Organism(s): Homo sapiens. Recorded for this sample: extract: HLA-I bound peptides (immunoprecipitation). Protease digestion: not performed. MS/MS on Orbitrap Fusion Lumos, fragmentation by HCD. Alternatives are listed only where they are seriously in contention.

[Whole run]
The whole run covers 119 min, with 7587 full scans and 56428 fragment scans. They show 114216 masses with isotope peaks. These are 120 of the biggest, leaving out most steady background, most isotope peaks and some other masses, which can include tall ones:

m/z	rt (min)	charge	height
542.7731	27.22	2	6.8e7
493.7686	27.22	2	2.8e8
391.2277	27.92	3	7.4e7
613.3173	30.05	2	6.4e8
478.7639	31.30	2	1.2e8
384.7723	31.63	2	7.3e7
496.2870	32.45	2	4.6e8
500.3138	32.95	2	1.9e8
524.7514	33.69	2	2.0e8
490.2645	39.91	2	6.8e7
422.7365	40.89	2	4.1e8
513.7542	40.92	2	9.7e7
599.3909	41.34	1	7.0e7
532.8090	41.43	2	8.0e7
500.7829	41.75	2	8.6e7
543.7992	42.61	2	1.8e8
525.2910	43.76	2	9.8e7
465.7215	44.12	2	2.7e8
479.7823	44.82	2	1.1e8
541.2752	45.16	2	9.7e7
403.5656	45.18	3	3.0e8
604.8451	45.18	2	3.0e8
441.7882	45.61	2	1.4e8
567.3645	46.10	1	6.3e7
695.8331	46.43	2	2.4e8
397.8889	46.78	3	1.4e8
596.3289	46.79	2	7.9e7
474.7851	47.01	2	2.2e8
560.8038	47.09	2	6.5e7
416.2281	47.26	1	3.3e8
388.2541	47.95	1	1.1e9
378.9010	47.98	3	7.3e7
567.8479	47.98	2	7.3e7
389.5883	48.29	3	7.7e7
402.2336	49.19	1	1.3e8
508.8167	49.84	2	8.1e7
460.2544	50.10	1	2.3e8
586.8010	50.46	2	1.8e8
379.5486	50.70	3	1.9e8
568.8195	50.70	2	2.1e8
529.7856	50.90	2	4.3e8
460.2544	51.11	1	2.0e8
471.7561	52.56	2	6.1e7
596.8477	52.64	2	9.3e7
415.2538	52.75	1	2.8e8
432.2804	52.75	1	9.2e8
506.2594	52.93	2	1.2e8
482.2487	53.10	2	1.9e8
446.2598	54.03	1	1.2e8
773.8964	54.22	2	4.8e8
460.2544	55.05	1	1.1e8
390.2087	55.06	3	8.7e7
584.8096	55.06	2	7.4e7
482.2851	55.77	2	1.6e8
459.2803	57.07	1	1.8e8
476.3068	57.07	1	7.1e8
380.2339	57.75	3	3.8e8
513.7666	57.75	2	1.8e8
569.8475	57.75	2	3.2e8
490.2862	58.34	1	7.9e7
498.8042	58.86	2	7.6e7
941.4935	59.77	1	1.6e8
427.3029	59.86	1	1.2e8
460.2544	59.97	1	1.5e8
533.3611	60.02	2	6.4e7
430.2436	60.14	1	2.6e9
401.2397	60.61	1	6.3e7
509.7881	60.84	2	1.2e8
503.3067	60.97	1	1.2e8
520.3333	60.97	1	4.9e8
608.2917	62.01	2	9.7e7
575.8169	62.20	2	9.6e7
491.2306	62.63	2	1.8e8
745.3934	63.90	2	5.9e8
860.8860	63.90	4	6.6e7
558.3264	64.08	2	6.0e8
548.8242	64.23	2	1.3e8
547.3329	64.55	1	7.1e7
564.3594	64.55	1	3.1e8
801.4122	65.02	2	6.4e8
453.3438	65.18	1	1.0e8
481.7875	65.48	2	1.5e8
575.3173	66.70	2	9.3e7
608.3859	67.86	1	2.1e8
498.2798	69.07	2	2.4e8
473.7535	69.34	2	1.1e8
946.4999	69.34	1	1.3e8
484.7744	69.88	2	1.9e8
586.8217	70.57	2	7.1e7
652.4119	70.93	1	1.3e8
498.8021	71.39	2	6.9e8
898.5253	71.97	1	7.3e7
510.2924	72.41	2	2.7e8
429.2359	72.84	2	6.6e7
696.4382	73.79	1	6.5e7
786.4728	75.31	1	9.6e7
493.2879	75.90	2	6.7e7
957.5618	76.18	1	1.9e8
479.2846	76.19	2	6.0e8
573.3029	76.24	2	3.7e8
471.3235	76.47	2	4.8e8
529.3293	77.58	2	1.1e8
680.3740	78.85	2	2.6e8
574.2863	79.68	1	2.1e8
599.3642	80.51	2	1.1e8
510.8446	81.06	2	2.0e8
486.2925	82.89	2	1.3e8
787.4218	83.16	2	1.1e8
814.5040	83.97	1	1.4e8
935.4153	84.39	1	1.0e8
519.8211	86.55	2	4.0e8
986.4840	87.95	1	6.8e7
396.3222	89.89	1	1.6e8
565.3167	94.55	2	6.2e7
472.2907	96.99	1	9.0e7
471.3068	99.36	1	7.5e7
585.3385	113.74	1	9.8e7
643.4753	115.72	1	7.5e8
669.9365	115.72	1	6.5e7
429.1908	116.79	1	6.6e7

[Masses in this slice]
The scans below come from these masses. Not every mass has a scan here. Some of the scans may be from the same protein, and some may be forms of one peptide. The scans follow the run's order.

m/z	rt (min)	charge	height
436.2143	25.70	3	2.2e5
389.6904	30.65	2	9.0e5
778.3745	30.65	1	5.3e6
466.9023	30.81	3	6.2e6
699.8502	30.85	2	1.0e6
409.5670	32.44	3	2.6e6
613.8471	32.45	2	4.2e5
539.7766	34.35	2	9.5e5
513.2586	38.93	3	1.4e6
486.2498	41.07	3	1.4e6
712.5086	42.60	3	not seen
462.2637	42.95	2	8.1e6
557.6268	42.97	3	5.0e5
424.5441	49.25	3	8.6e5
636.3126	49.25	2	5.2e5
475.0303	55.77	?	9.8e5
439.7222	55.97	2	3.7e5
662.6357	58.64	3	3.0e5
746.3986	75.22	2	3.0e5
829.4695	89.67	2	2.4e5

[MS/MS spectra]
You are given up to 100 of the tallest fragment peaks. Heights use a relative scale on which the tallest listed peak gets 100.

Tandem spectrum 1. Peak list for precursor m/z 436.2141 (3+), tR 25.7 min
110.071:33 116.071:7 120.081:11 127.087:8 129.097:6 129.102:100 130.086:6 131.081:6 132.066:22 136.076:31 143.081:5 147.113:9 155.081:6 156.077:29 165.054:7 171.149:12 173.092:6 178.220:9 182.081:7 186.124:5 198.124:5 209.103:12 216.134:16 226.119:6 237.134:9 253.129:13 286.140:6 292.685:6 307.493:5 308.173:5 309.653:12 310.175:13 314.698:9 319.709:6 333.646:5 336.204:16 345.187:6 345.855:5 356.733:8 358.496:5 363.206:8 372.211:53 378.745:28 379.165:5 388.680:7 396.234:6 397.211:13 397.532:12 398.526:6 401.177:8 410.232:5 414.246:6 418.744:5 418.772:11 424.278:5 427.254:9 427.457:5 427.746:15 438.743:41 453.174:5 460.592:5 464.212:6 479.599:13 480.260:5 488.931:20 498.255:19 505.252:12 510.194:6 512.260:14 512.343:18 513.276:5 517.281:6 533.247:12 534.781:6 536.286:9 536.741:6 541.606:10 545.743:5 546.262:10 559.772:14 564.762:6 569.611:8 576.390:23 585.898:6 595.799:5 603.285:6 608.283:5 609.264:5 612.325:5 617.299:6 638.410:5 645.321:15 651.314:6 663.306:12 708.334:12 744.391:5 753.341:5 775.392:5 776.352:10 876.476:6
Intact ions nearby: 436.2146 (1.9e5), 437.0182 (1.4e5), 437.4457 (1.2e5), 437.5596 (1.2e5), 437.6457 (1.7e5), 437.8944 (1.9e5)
Candidates: {"VVHAEDGTTSKY": "99%"}
Peak labels: imm. H = 110.071; imm. Y = 136.076; a(2) = 171.149; y(1) = 182.081; y(2) = 310.175; b(3) = 336.204; y(3) = 397.211; y(4) = 498.255; b(5) = 536.286; y(10)-H2O++ = 545.743; b(6) = 651.314; b(7) = 708.334; y(7)-H2O = 753.341

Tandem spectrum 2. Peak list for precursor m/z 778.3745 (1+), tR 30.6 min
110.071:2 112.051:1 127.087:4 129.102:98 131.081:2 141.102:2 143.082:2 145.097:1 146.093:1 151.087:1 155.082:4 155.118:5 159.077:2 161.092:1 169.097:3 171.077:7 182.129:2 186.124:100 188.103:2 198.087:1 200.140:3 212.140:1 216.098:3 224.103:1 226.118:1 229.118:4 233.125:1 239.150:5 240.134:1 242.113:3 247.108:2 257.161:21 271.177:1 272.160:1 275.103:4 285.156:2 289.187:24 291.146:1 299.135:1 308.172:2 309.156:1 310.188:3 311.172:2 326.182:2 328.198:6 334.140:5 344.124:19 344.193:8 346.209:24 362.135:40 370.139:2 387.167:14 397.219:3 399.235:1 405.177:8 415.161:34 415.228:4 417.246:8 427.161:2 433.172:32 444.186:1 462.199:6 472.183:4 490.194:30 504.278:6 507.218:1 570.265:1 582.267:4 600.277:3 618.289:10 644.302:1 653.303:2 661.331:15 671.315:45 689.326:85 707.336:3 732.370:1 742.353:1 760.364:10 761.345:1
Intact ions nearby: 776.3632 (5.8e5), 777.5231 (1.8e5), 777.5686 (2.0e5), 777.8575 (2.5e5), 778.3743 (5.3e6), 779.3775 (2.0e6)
Candidates: {"[Gln->pyro-Glu]-QYSAGKAA": "99%"}
Peak labels: internal SA-CO = 131.081; y(2)-H2O = 143.082; internal SA = 159.077; y(2) = 161.092; internal GK = 186.124; internal SAG-H2O = 198.087; internal KA = 200.140; internal SAG = 216.098; a(2) = 247.108; internal AGK = 257.161; y(3)-H2O = 271.177; b(2) = 275.103; y(3) = 289.187; y(4)-H2O = 328.198; a(3) = 334.140; internal SAGK = 344.193; y(4) = 346.209; b(3) = 362.135; a(4) = 405.177; b(4)-H2O = 415.161; y(5) = 417.246; b(4) = 433.172; a(5) = 462.199; b(5)-H2O = 472.183; b(5) = 490.194; y(6) = 504.278; b(6)-H2O = 600.277; b(6) = 618.289; a(7) = 661.331; b(7)-H2O = 671.315; b(7) = 689.326; precursor-H2O = 760.364; precursor-NH3 = 761.345

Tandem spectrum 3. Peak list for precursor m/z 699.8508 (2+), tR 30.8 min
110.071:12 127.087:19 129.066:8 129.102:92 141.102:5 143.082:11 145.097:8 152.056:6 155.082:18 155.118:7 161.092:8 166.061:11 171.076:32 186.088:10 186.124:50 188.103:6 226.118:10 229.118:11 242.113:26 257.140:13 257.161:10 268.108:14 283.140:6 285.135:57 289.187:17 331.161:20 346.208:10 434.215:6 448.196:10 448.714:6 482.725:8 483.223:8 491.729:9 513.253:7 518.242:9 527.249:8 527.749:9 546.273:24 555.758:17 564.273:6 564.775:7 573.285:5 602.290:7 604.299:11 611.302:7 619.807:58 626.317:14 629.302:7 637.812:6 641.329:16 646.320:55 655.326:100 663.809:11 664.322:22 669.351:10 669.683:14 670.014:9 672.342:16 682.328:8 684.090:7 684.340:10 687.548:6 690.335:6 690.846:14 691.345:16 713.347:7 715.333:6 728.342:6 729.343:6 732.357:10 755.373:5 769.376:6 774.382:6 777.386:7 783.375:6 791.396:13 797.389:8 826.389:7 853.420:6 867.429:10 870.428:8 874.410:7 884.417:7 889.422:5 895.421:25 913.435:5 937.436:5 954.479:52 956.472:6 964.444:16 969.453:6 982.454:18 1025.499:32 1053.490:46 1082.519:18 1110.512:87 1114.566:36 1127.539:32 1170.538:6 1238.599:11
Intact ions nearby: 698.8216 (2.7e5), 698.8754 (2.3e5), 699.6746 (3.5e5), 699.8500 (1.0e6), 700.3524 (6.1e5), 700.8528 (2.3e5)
Compared with scan 2, this peptide measures about 620.32 Da heavier. Shared peaks include scan 2's y(2), y(3) and y(4). Shifted by that mass: scan 2's b(2) to 895.421 (b(6) here), b(3) to 982.454 (b(7) here), b(4) to 1053.490 (b(8) here), b(5) to 1110.512 (b(9) here), b(6) to 1238.599 (b(10) here).
Candidates: {"FHYRQYSAGKAA": "99%"}
Peak labels: imm. H = 110.071; internal AG = 129.066; y(2)-H2O = 143.082; y(2) = 161.092; internal GK = 186.124; a(2) = 257.140; internal AGK = 257.161; b(2) = 285.135; y(3) = 289.187; y(4) = 346.208; b(3) = 448.196; b(7)-H2O++ = 482.725; b(7)-H2O++ 13C = 483.223; b(7)++ = 491.729; b(8)-H2O++ = 518.242; b(8)++ = 527.249; b(8)++ 13C = 527.749; b(9)++ = 555.758; b(4) = 604.299; b(10)++ = 619.807; y(11)++ = 626.317; b(11)-H2O++ = 646.320; b(11)++ = 655.326; precursor-H2O++ = 690.846; precursor-H2O++ 13C = 691.345; b(5)-NH3 = 715.333; b(5) = 732.357; y(8)-H2O = 777.386; a(6) = 867.429; b(6) = 895.421; b(7)-H2O = 964.444; b(7) = 982.454; a(8) = 1025.499; b(8) = 1053.490; a(9) = 1082.519; b(9) = 1110.512; y(10) = 1114.566; b(10) = 1238.599

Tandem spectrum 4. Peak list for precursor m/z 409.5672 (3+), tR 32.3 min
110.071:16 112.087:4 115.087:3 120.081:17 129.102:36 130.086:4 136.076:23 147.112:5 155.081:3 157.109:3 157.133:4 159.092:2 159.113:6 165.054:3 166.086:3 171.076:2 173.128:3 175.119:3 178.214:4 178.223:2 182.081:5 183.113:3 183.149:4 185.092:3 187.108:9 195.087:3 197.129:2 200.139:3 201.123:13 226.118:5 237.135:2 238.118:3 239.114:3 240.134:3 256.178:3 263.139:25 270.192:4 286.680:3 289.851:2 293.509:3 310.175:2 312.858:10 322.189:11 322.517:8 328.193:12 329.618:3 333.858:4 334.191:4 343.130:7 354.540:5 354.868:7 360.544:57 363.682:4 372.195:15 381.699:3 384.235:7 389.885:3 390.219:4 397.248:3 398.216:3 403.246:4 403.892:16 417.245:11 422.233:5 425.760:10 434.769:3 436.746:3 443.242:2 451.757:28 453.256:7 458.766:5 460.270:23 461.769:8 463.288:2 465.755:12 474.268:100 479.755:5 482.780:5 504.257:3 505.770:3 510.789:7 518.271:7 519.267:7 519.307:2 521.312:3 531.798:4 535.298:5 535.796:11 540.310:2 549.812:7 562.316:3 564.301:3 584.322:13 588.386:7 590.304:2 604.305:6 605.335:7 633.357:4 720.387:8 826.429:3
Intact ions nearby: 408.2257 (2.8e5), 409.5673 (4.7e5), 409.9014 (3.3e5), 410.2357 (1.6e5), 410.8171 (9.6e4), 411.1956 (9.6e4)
Candidates: {"RLNPRRGNPF": "99%"}
Peak labels: imm. R-NH3 = 112.087; imm. F = 120.081; y(1) = 166.086; y(2) = 263.139; b(2) = 270.192; b(3) = 384.235; b(6)++ = 397.248; precursor-NH3+++ = 403.892; b(7)-NH3++ = 417.245; y(7)++ = 422.233; b(7)++ = 425.760; b(8)-NH3++ = 474.268; b(8)++ = 482.780; y(9)++ = 535.796; y(5) = 590.304; y(7)-NH3 = 826.429

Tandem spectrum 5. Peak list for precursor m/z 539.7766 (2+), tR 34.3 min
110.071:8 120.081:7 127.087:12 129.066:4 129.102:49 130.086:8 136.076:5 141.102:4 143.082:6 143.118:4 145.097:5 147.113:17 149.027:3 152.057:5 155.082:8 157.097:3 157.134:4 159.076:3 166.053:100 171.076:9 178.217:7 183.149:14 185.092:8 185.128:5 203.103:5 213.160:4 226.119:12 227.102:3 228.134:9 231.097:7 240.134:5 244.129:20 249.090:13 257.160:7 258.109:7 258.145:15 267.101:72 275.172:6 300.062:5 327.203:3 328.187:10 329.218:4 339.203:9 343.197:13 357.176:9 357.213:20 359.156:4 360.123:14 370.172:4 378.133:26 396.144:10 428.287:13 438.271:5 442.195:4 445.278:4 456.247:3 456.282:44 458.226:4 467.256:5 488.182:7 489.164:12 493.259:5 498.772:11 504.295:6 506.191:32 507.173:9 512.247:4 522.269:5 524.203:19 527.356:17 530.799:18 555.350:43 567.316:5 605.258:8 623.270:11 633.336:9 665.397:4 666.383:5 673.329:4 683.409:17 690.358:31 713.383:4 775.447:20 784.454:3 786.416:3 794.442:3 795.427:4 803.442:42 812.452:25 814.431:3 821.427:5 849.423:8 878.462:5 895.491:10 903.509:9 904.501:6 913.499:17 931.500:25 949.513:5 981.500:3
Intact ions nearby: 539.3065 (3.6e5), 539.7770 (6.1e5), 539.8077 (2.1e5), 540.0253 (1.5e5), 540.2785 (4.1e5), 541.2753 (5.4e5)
Candidates: {"KDIVVQETM[Oxidation]": "99%"}
Peak labels: y(1) = 166.053; y(2)-CH4SO = 203.103; internal IV = 213.160; b(2)-H2O = 226.119; b(2)-NH3 = 227.102; internal VQ = 228.134; internal ET = 231.097; b(2) = 244.129; y(2)-H2O = 249.090; internal QE = 258.109; y(2) = 267.101; internal VVQ = 327.203; internal DIV = 328.187; a(3) = 329.218; b(3)-H2O = 339.203; internal VQE = 357.176; b(3) = 357.213; internal QET = 359.156; y(3)-H2O = 378.133; y(3) = 396.144; a(4) = 428.287; b(4)-H2O = 438.271; internal VVQE = 456.247; b(4) = 456.282; internal VQET = 458.226; y(4)-H2O = 506.191; y(4)-NH3 = 507.173; y(4) = 524.203; a(5) = 527.356; b(5) = 555.350; y(5)-H2O = 605.258; y(5) = 623.270; b(6)-H2O = 665.397; b(6)-NH3 = 666.383; b(6) = 683.409; a(7) = 784.454; b(7)-H2O = 794.442; b(7)-NH3 = 795.427; b(7) = 812.452; b(8)-H2O = 895.491; b(8) = 913.499

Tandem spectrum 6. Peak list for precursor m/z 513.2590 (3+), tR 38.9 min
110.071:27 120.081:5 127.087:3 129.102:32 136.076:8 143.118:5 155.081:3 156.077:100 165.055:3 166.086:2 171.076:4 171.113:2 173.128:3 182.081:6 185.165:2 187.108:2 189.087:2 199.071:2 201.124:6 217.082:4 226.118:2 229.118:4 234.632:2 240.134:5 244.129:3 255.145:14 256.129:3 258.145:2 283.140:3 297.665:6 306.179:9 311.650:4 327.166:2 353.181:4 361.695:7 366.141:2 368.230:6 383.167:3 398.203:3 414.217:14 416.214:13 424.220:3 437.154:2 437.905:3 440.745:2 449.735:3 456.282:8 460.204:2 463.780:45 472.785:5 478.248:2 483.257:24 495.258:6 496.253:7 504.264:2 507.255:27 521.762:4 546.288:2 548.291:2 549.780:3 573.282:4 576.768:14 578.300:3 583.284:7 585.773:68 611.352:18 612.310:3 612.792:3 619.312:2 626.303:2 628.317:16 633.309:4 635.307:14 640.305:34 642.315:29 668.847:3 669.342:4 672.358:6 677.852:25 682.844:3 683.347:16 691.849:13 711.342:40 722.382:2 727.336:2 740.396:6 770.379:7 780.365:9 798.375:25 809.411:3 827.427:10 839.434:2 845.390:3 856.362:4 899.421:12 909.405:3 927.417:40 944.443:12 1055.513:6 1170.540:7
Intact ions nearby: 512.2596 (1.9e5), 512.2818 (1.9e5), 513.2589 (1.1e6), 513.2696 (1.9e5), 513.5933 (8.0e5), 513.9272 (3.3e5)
Candidates: {"[Gln->pyro-Glu]-QDRISGASEKDIVH": "99%"}
Peak labels: imm. H = 110.071; y(1) = 156.077; internal IS-CO = 173.128; internal SE-CO = 189.087; a(2) = 199.071; internal IS = 201.124; internal SE = 217.082; internal DI = 229.118; internal EK-H2O = 240.134; internal KD = 244.129; y(2) = 255.145; internal EK = 258.145; b(5)-H2O++ = 283.140; y(5)-NH3++ = 297.665; y(5)++ = 306.179; b(6)-H2O++ = 311.650; y(6)-H2O++ = 361.695; b(3)-NH3 = 366.141; y(3) = 368.230; b(3) = 383.167; y(7)++ = 414.217; internal ASEK = 416.214; y(12)+++ = 437.905; y(8)++ = 449.735; internal KDIV = 456.282; internal SEKD = 460.204; y(9)++ = 478.248; y(4) = 483.257; b(4) = 496.253; precursor-H2O+++ = 507.255; y(10)++ = 521.762; b(11)-H2O++ = 576.768; y(11)++ = 578.300; b(5) = 583.284; b(11)++ = 585.773; y(5) = 611.352; a(6) = 612.310; b(12)-H2O++ = 633.309; b(6) = 640.305; b(12)++ = 642.315; b(13)-H2O++ = 682.844; a(7) = 683.347; b(13)++ = 691.849; b(7) = 711.342; y(6)-H2O = 722.382; y(6) = 740.396; a(8) = 770.379; b(8)-H2O = 780.365; b(8) = 798.375; y(7)-H2O = 809.411; y(7) = 827.427; a(9) = 899.421; b(9)-H2O = 909.405; b(9) = 927.417; b(10) = 1055.513; b(11) = 1170.540

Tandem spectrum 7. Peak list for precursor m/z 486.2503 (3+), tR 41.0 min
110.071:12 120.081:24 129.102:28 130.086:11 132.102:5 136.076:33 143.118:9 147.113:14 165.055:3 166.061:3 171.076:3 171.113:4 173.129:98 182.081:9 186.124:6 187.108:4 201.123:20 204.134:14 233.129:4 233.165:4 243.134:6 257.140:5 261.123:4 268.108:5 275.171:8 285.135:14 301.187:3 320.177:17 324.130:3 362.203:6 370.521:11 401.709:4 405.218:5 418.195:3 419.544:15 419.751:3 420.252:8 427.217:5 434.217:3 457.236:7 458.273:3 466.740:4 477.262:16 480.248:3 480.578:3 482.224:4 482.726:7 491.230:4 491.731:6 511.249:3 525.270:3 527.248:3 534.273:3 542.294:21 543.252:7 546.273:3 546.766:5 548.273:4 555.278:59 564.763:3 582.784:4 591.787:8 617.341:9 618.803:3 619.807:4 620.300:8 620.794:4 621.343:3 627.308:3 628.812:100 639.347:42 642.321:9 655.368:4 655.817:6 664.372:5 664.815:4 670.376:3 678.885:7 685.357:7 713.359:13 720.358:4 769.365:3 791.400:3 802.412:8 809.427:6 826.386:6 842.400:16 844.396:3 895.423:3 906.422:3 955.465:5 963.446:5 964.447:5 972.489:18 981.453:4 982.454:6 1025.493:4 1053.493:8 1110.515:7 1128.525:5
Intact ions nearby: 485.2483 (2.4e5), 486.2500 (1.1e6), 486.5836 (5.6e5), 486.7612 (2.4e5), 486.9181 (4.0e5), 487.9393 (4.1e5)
Candidates: {"SLFHYRQYSAGK": "99%"}
Peak labels: imm. H = 110.071; imm. F = 120.081; y(1)-H2O = 129.102; y(1)-NH3 = 130.086; imm. Y = 136.076; y(1) = 147.113; a(2) = 173.129; y(2)-H2O = 186.124; y(2)-NH3 = 187.108; b(2) = 201.123; y(2) = 204.134; internal FH-CO = 257.140; y(3) = 275.171; internal FH = 285.135; y(4) = 362.203; y(9)+++ = 370.521; y(7)++ = 405.218; y(10)+++ = 419.544; y(11)+++ = 457.236; b(7)++ = 466.740; precursor-H2O+++ = 480.248; precursor-NH3+++ = 480.578; y(5) = 525.270; y(9)-H2O++ = 546.273; y(9)-NH3++ = 546.766; b(8)++ = 548.273; y(9)++ = 555.278; b(9)-H2O++ = 582.784; b(9)++ = 591.787; y(10)-H2O++ = 619.807; y(10)-NH3++ = 620.300; b(10)++ = 627.308; y(10)++ = 628.812; b(11)++ = 655.817; y(11)++ = 685.357; y(7) = 809.427; y(8)-NH3 = 955.465; y(8) = 972.489

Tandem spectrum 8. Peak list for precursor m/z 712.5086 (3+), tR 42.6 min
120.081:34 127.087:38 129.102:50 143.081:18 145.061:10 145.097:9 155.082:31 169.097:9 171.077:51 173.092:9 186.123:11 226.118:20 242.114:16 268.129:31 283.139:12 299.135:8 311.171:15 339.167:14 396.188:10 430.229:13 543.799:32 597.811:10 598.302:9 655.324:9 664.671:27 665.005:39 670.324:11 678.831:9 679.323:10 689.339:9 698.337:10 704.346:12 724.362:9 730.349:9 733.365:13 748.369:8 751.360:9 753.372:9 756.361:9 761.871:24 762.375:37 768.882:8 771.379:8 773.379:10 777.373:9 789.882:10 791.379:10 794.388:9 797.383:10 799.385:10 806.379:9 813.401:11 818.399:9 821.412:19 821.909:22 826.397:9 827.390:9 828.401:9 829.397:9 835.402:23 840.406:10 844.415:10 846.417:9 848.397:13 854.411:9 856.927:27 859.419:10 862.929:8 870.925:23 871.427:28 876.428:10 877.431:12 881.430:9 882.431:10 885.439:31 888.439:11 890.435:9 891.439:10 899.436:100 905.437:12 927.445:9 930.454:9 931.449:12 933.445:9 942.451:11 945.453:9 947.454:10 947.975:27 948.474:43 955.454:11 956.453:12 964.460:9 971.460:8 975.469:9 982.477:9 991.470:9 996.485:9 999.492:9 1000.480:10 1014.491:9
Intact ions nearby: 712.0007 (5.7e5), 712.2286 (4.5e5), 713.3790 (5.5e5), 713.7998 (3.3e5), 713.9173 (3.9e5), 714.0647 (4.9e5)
Candidates: not identified

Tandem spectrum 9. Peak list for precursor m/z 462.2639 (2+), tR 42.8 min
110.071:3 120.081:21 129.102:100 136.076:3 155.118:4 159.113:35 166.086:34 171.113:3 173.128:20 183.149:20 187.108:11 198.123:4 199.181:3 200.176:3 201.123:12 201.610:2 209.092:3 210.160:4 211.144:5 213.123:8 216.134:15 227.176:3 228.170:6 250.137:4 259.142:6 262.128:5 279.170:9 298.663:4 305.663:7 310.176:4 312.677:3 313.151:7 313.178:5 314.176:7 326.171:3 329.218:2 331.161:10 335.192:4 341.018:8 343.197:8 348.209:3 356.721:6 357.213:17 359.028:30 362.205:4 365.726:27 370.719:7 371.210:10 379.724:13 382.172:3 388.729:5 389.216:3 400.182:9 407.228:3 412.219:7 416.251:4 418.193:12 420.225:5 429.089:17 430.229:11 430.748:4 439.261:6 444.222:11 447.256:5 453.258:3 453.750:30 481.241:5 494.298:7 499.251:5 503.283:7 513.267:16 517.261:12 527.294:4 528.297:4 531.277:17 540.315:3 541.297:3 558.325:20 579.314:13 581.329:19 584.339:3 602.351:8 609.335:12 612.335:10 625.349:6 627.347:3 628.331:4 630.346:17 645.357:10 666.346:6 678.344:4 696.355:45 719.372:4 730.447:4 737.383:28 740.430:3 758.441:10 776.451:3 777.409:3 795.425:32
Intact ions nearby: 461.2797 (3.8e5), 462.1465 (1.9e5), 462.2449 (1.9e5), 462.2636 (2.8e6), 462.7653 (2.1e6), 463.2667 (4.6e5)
Candidates: {"KVDSKSLF": "99%"}
Peak labels: imm. F = 120.081; y(1) = 166.086; a(2) = 200.176; b(2)-H2O = 210.160; b(2)-NH3 = 211.144; b(2) = 228.170; y(2) = 279.170; internal DSK-H2O = 313.151; b(6)-H2O++ = 314.176; b(3)-NH3 = 326.171; internal KSL = 329.218; internal DSK = 331.161; b(3) = 343.197; b(7)-H2O++ = 370.719; b(7)-NH3++ = 371.210; b(7)++ = 379.724; b(4)-H2O = 412.219; internal SKSL = 416.251; internal DSKS = 418.193; b(4) = 430.229; precursor-H2O++ = 453.258; precursor-NH3++ = 453.750; y(4) = 494.298; b(5)-H2O = 540.315; b(5)-NH3 = 541.297; b(5) = 558.325; y(5) = 581.329; b(6)-H2O = 627.347; b(6)-NH3 = 628.331; b(6) = 645.357; y(6)-H2O = 678.344; y(6) = 696.355; a(7) = 730.447; b(7)-H2O = 740.430; b(7) = 758.441; y(7)-H2O = 777.409; y(7) = 795.425
Probably co-isolated: SVASPFTSK, 2+, precursor 462.25. Ions: b(2) = 187.108; y(3) = 335.192; y(5) = 579.314; y(6) = 666.346; y(7) = 737.383

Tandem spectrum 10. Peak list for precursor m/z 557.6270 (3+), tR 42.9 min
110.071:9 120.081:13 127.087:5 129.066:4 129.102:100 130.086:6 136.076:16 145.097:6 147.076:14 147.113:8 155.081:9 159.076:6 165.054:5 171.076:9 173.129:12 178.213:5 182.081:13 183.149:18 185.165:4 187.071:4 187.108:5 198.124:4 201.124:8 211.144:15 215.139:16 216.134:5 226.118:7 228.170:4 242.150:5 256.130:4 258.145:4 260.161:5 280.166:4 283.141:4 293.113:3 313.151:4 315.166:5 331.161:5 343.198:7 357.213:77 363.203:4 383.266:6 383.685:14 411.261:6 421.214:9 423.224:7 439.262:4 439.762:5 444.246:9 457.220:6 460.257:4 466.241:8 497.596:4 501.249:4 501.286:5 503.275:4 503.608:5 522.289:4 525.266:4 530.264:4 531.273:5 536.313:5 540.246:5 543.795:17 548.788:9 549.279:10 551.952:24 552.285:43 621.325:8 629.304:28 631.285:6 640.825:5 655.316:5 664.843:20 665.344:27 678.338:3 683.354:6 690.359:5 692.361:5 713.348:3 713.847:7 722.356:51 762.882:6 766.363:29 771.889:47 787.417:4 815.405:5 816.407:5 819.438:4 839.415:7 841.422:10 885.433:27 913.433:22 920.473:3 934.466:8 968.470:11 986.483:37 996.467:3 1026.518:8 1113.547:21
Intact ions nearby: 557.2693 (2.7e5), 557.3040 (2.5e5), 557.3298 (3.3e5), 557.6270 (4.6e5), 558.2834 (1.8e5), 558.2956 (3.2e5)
Against scan 9, this peptide measures about 747.35 Da heavier. Shared peaks include scan 9's b(2) and b(3). Moved by the same mass: scan 9's y(1) to 913.433 (y(6) here), y(2) to 1026.518 (y(7) here).
Candidates: {"KVDSKSLFHYRQY": "99%"}
Peak labels: imm. H = 110.071; imm. F = 120.081; imm. Y = 136.076; y(1) = 182.081; b(2)-NH3 = 211.144; b(2) = 228.170; y(2)-NH3 = 293.113; internal DSK-H2O = 313.151; internal DSK = 331.161; b(3) = 343.198; y(5)++ = 383.685; y(6)++ = 457.220; y(3) = 466.241; precursor-NH3+++ = 551.952; precursor-NH3+++ 13C = 552.285; y(9)++ = 621.325; y(4) = 629.304; y(10)++ = 664.843; y(10)++ 13C = 665.344; y(11)-H2O++ = 713.348; y(11)-NH3++ = 713.847; y(11)++ = 722.356; y(12)-H2O++ = 762.882; y(5) = 766.363; y(12)++ = 771.889; y(6) = 913.433; y(7) = 1026.518; y(8) = 1113.547
Probably co-isolated: KTYGEIFEK, 2+, precursor 557.79. Ions: y(1) = 147.113; y(3) = 423.224; b(6) = 692.361; y(7) = 885.433; b(8) = 968.470; y(8) = 986.483

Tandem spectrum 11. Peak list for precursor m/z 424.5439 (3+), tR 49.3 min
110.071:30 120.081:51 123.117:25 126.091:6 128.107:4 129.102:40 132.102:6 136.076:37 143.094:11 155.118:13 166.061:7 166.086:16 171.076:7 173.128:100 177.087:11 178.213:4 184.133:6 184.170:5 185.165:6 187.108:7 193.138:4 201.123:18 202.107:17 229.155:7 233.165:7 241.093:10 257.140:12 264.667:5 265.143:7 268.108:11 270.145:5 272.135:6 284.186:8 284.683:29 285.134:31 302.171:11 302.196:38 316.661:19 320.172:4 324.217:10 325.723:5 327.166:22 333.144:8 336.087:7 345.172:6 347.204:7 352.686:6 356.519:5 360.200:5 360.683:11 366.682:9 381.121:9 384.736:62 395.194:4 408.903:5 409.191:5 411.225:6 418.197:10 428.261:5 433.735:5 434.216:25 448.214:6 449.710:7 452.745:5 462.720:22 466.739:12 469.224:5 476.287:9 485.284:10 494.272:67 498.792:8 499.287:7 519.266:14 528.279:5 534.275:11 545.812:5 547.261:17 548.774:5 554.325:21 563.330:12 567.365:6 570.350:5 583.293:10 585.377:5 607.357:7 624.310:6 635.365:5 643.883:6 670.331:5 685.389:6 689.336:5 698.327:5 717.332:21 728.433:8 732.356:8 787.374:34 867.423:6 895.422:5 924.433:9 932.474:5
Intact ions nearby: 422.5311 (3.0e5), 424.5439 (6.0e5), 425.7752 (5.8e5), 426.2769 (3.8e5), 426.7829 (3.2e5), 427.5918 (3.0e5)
Compared with scan 7, the neutral mass is about 185.12 Da lighter. Shared peaks include that scan's b(2) and b(7)++. Moved by the same mass, divided by the ion's charge: scan 7's y(4) to 177.087 (y(2) here), y(7) to 624.310 (y(5) here), y(8) to 787.374 (y(6) here), y(9)++ to 462.720 (y(7)++ here).
Candidates: {"SLFHYRQYSA": "99%"}
Peak labels: imm. H = 110.071; imm. F = 120.081; imm. Y = 136.076; a(2) = 173.128; y(2) = 177.087; b(2) = 201.123; y(7)++ = 462.720; b(7)++ = 466.739; y(5) = 624.310; y(6) = 787.374; y(7) = 924.433; b(7) = 932.474

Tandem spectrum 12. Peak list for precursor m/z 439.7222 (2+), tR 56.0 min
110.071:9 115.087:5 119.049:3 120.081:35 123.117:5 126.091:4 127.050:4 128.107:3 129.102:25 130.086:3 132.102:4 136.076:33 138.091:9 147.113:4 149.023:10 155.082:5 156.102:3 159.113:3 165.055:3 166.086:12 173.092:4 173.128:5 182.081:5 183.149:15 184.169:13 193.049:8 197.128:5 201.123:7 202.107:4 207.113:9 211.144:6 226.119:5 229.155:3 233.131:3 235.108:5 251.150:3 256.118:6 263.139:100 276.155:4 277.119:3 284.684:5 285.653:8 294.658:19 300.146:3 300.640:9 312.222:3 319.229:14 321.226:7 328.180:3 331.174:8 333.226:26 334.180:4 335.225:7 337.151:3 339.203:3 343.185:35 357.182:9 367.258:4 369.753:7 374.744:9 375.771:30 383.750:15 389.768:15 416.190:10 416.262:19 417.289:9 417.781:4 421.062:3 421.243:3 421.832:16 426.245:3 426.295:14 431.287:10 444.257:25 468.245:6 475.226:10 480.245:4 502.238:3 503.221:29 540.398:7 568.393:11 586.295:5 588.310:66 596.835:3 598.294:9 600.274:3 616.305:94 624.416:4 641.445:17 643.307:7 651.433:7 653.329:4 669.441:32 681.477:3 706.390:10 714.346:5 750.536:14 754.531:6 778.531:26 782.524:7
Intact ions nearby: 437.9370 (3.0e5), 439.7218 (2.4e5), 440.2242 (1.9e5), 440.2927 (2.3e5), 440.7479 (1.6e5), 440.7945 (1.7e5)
Candidates: {"GDSRSLPF": "80%", "something else": "20%"}
Peak labels: imm. F = 120.081; y(1) = 166.086; y(2) = 263.139; b(6)-NH3++ = 300.146; internal SRS = 331.174; b(7)++ = 357.182; b(4) = 416.190; internal SRSL = 444.257; a(5) = 475.226; b(5) = 503.221; a(6) = 588.310; b(6)-H2O = 598.294; b(6) = 616.305; y(6) = 706.390

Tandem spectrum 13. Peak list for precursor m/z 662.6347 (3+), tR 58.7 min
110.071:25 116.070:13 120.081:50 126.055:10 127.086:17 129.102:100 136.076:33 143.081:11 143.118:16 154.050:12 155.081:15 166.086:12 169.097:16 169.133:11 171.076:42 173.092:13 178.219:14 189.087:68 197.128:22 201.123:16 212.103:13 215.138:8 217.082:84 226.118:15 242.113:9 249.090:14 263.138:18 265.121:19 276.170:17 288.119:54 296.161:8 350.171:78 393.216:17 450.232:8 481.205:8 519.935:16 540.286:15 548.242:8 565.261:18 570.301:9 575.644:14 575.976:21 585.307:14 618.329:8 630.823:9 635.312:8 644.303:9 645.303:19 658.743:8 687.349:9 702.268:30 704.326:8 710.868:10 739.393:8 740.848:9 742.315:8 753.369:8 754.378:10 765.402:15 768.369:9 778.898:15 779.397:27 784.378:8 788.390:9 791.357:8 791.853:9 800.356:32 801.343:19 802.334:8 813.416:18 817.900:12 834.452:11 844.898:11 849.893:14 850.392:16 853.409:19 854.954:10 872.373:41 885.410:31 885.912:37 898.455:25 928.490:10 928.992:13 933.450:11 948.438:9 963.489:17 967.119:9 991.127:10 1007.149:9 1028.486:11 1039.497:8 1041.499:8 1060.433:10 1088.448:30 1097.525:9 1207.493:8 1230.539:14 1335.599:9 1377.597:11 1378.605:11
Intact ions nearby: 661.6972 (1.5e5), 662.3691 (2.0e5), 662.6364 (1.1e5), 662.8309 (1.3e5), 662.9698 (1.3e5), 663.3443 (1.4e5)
Candidates: {"SEAVADREDDPNFFKM[Oxidation]V": "99%"}
Peak labels: imm. F = 120.081; a(2) = 189.087; y(2)-CH4SO = 201.123; b(2) = 217.082; y(2) = 265.121; b(3) = 288.119; y(3) = 393.216; y(4) = 540.286; y(5) = 687.349; y(13)-H2O++ = 791.357; y(13)-H2O++ 13C = 791.853; y(13)++ = 800.356; y(7)-CH4SO = 834.452; y(14)++ = 849.893; y(14)++ 13C = 850.392; y(15)-CH4SO++ = 853.409; y(15)++ = 885.410; y(15)++ 13C = 885.912; y(7) = 898.455; b(10) = 1088.448

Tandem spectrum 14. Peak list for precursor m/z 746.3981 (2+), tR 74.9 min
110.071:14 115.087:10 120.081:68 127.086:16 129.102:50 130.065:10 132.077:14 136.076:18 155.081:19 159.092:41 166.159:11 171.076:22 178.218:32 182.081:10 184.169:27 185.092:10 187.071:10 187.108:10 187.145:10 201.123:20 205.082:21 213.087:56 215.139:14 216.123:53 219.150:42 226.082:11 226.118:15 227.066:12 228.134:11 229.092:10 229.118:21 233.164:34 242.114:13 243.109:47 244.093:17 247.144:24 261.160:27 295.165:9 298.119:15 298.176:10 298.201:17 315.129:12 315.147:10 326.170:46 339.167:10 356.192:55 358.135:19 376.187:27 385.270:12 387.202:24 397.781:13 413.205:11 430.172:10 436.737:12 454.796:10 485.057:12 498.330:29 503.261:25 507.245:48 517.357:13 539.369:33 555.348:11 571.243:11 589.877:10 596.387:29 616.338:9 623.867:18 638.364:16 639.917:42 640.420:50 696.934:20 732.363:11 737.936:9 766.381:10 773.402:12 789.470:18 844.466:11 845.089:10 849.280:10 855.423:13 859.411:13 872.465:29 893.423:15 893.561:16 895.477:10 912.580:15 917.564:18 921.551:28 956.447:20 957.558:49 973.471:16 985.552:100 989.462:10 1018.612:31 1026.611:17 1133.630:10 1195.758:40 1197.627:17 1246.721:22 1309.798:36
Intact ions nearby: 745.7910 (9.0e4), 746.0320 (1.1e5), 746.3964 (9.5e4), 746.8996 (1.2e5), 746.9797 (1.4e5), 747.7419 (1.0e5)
Candidates: {"LERNIM[Oxidation]VIPDLY": "75%", "something else": "25%"}
Peak labels: imm. Y = 136.076; y(1) = 182.081; a(2) = 215.139; y(2) = 295.165; b(6)++ = 387.202; b(7)++ = 436.737; y(4) = 507.245; b(6) = 773.402; a(7) = 844.466; b(7) = 872.465; b(8)-CH4SO = 921.551; a(8) = 957.558; b(8) = 985.552; b(10)-CH4SO = 1133.630; b(10) = 1197.627; b(11)-CH4SO = 1246.721

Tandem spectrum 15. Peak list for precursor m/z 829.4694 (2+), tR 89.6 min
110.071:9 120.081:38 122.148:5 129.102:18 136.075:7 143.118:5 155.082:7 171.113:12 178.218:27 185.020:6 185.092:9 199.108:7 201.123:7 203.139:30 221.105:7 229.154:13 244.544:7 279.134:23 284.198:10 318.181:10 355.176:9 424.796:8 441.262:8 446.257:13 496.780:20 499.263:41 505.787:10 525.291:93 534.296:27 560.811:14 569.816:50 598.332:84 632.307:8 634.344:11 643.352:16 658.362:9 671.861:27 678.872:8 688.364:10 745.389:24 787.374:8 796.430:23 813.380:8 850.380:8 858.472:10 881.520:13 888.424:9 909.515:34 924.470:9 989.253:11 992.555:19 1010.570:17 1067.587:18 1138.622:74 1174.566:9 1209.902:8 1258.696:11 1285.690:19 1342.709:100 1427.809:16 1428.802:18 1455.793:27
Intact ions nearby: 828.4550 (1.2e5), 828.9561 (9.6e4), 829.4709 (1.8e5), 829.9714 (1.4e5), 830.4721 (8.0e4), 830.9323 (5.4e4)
Candidates: {"RQVDVPTLTGAFGILA": "99%"}
Peak labels: imm. F = 120.081; internal GI-CO = 143.118; internal GI = 171.113; internal PT = 199.108; y(2) = 203.139; internal GIL = 284.198; internal FGI = 318.181; b(8)-H2O++ = 446.257; b(9)-H2O++ = 496.780; b(4) = 499.263; b(9)++ = 505.787; b(10)-H2O++ = 525.291; b(10)++ = 534.296; b(11)-H2O++ = 560.811; b(11)++ = 569.816; b(5) = 598.332; b(12)-H2O++ = 634.344; b(12)++ = 643.352; b(13)++ = 671.861; b(7) = 796.430; a(8) = 881.520; b(8) = 909.515; b(9)-H2O = 992.555; b(9) = 1010.570; b(10) = 1067.587; b(11) = 1138.622; b(12) = 1285.690; b(13) = 1342.709; a(14) = 1427.809; a(14) 13C = 1428.802; b(14) = 1455.793

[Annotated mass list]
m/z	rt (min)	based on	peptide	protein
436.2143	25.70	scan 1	VVHAEDGTTSKY	ATP5F1D
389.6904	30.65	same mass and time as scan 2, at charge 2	[Gln->pyro-Glu]-QYSAGKAA	CPS1
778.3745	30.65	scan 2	[Gln->pyro-Glu]-QYSAGKAA	CPS1
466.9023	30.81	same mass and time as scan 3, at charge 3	FHYRQYSAGKAA	CPS1
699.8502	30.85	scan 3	FHYRQYSAGKAA	CPS1
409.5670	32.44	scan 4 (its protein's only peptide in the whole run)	RLNPRRGNPF	ASGR2 (rests on one peptide)
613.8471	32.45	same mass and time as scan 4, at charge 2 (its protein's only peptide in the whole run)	RLNPRRGNPF	ASGR2 (rests on one peptide)
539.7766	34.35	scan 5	KDIVVQETM[Oxidation]	CALU
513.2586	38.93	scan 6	[Gln->pyro-Glu]-QDRISGASEKDIVH	GLUD1
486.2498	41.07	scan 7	SLFHYRQYSAGK	CPS1
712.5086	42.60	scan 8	not assigned	-
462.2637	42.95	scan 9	KVDSKSLF	CPS1
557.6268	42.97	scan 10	KVDSKSLFHYRQY	CPS1
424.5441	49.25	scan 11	SLFHYRQYSA	CPS1
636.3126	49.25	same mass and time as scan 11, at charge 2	SLFHYRQYSA	CPS1
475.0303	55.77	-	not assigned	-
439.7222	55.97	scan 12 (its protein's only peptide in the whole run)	GDSRSLPF (uncertain)	PKN2, if the peptide is right (rests on one peptide)
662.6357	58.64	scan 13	SEAVADREDDPNFFKM[Oxidation]V	GLUD1
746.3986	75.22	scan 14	LERNIM[Oxidation]VIPDLY (uncertain)	GLUD1, if the peptide is right
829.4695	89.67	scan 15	RQVDVPTLTGAFGILA	ATP5F1D

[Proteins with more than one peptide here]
- Scans 1 and 15: 2 peptides of ATP synthase F(1) complex subunit delta, mitochondrial (ATP5F1D, P30049). These scans cover residues 56-71 and 86-97 of its 168 residues.
- Scans 2, 3, 7, 9, 10 and 11: 6 peptides of Carbamoyl-phosphate synthase [ammonia], mitochondrial (CPS1, P31327). These scans cover residues 1482-1500 of its 1500 residues.
- Scans 6 and 13: 2 peptides of Glutamate dehydrogenase 1, mitochondrial (GLUD1, P00367). These scans cover residues 54-70 and 494-507 of its 558 residues. Scan 14 may belong here too.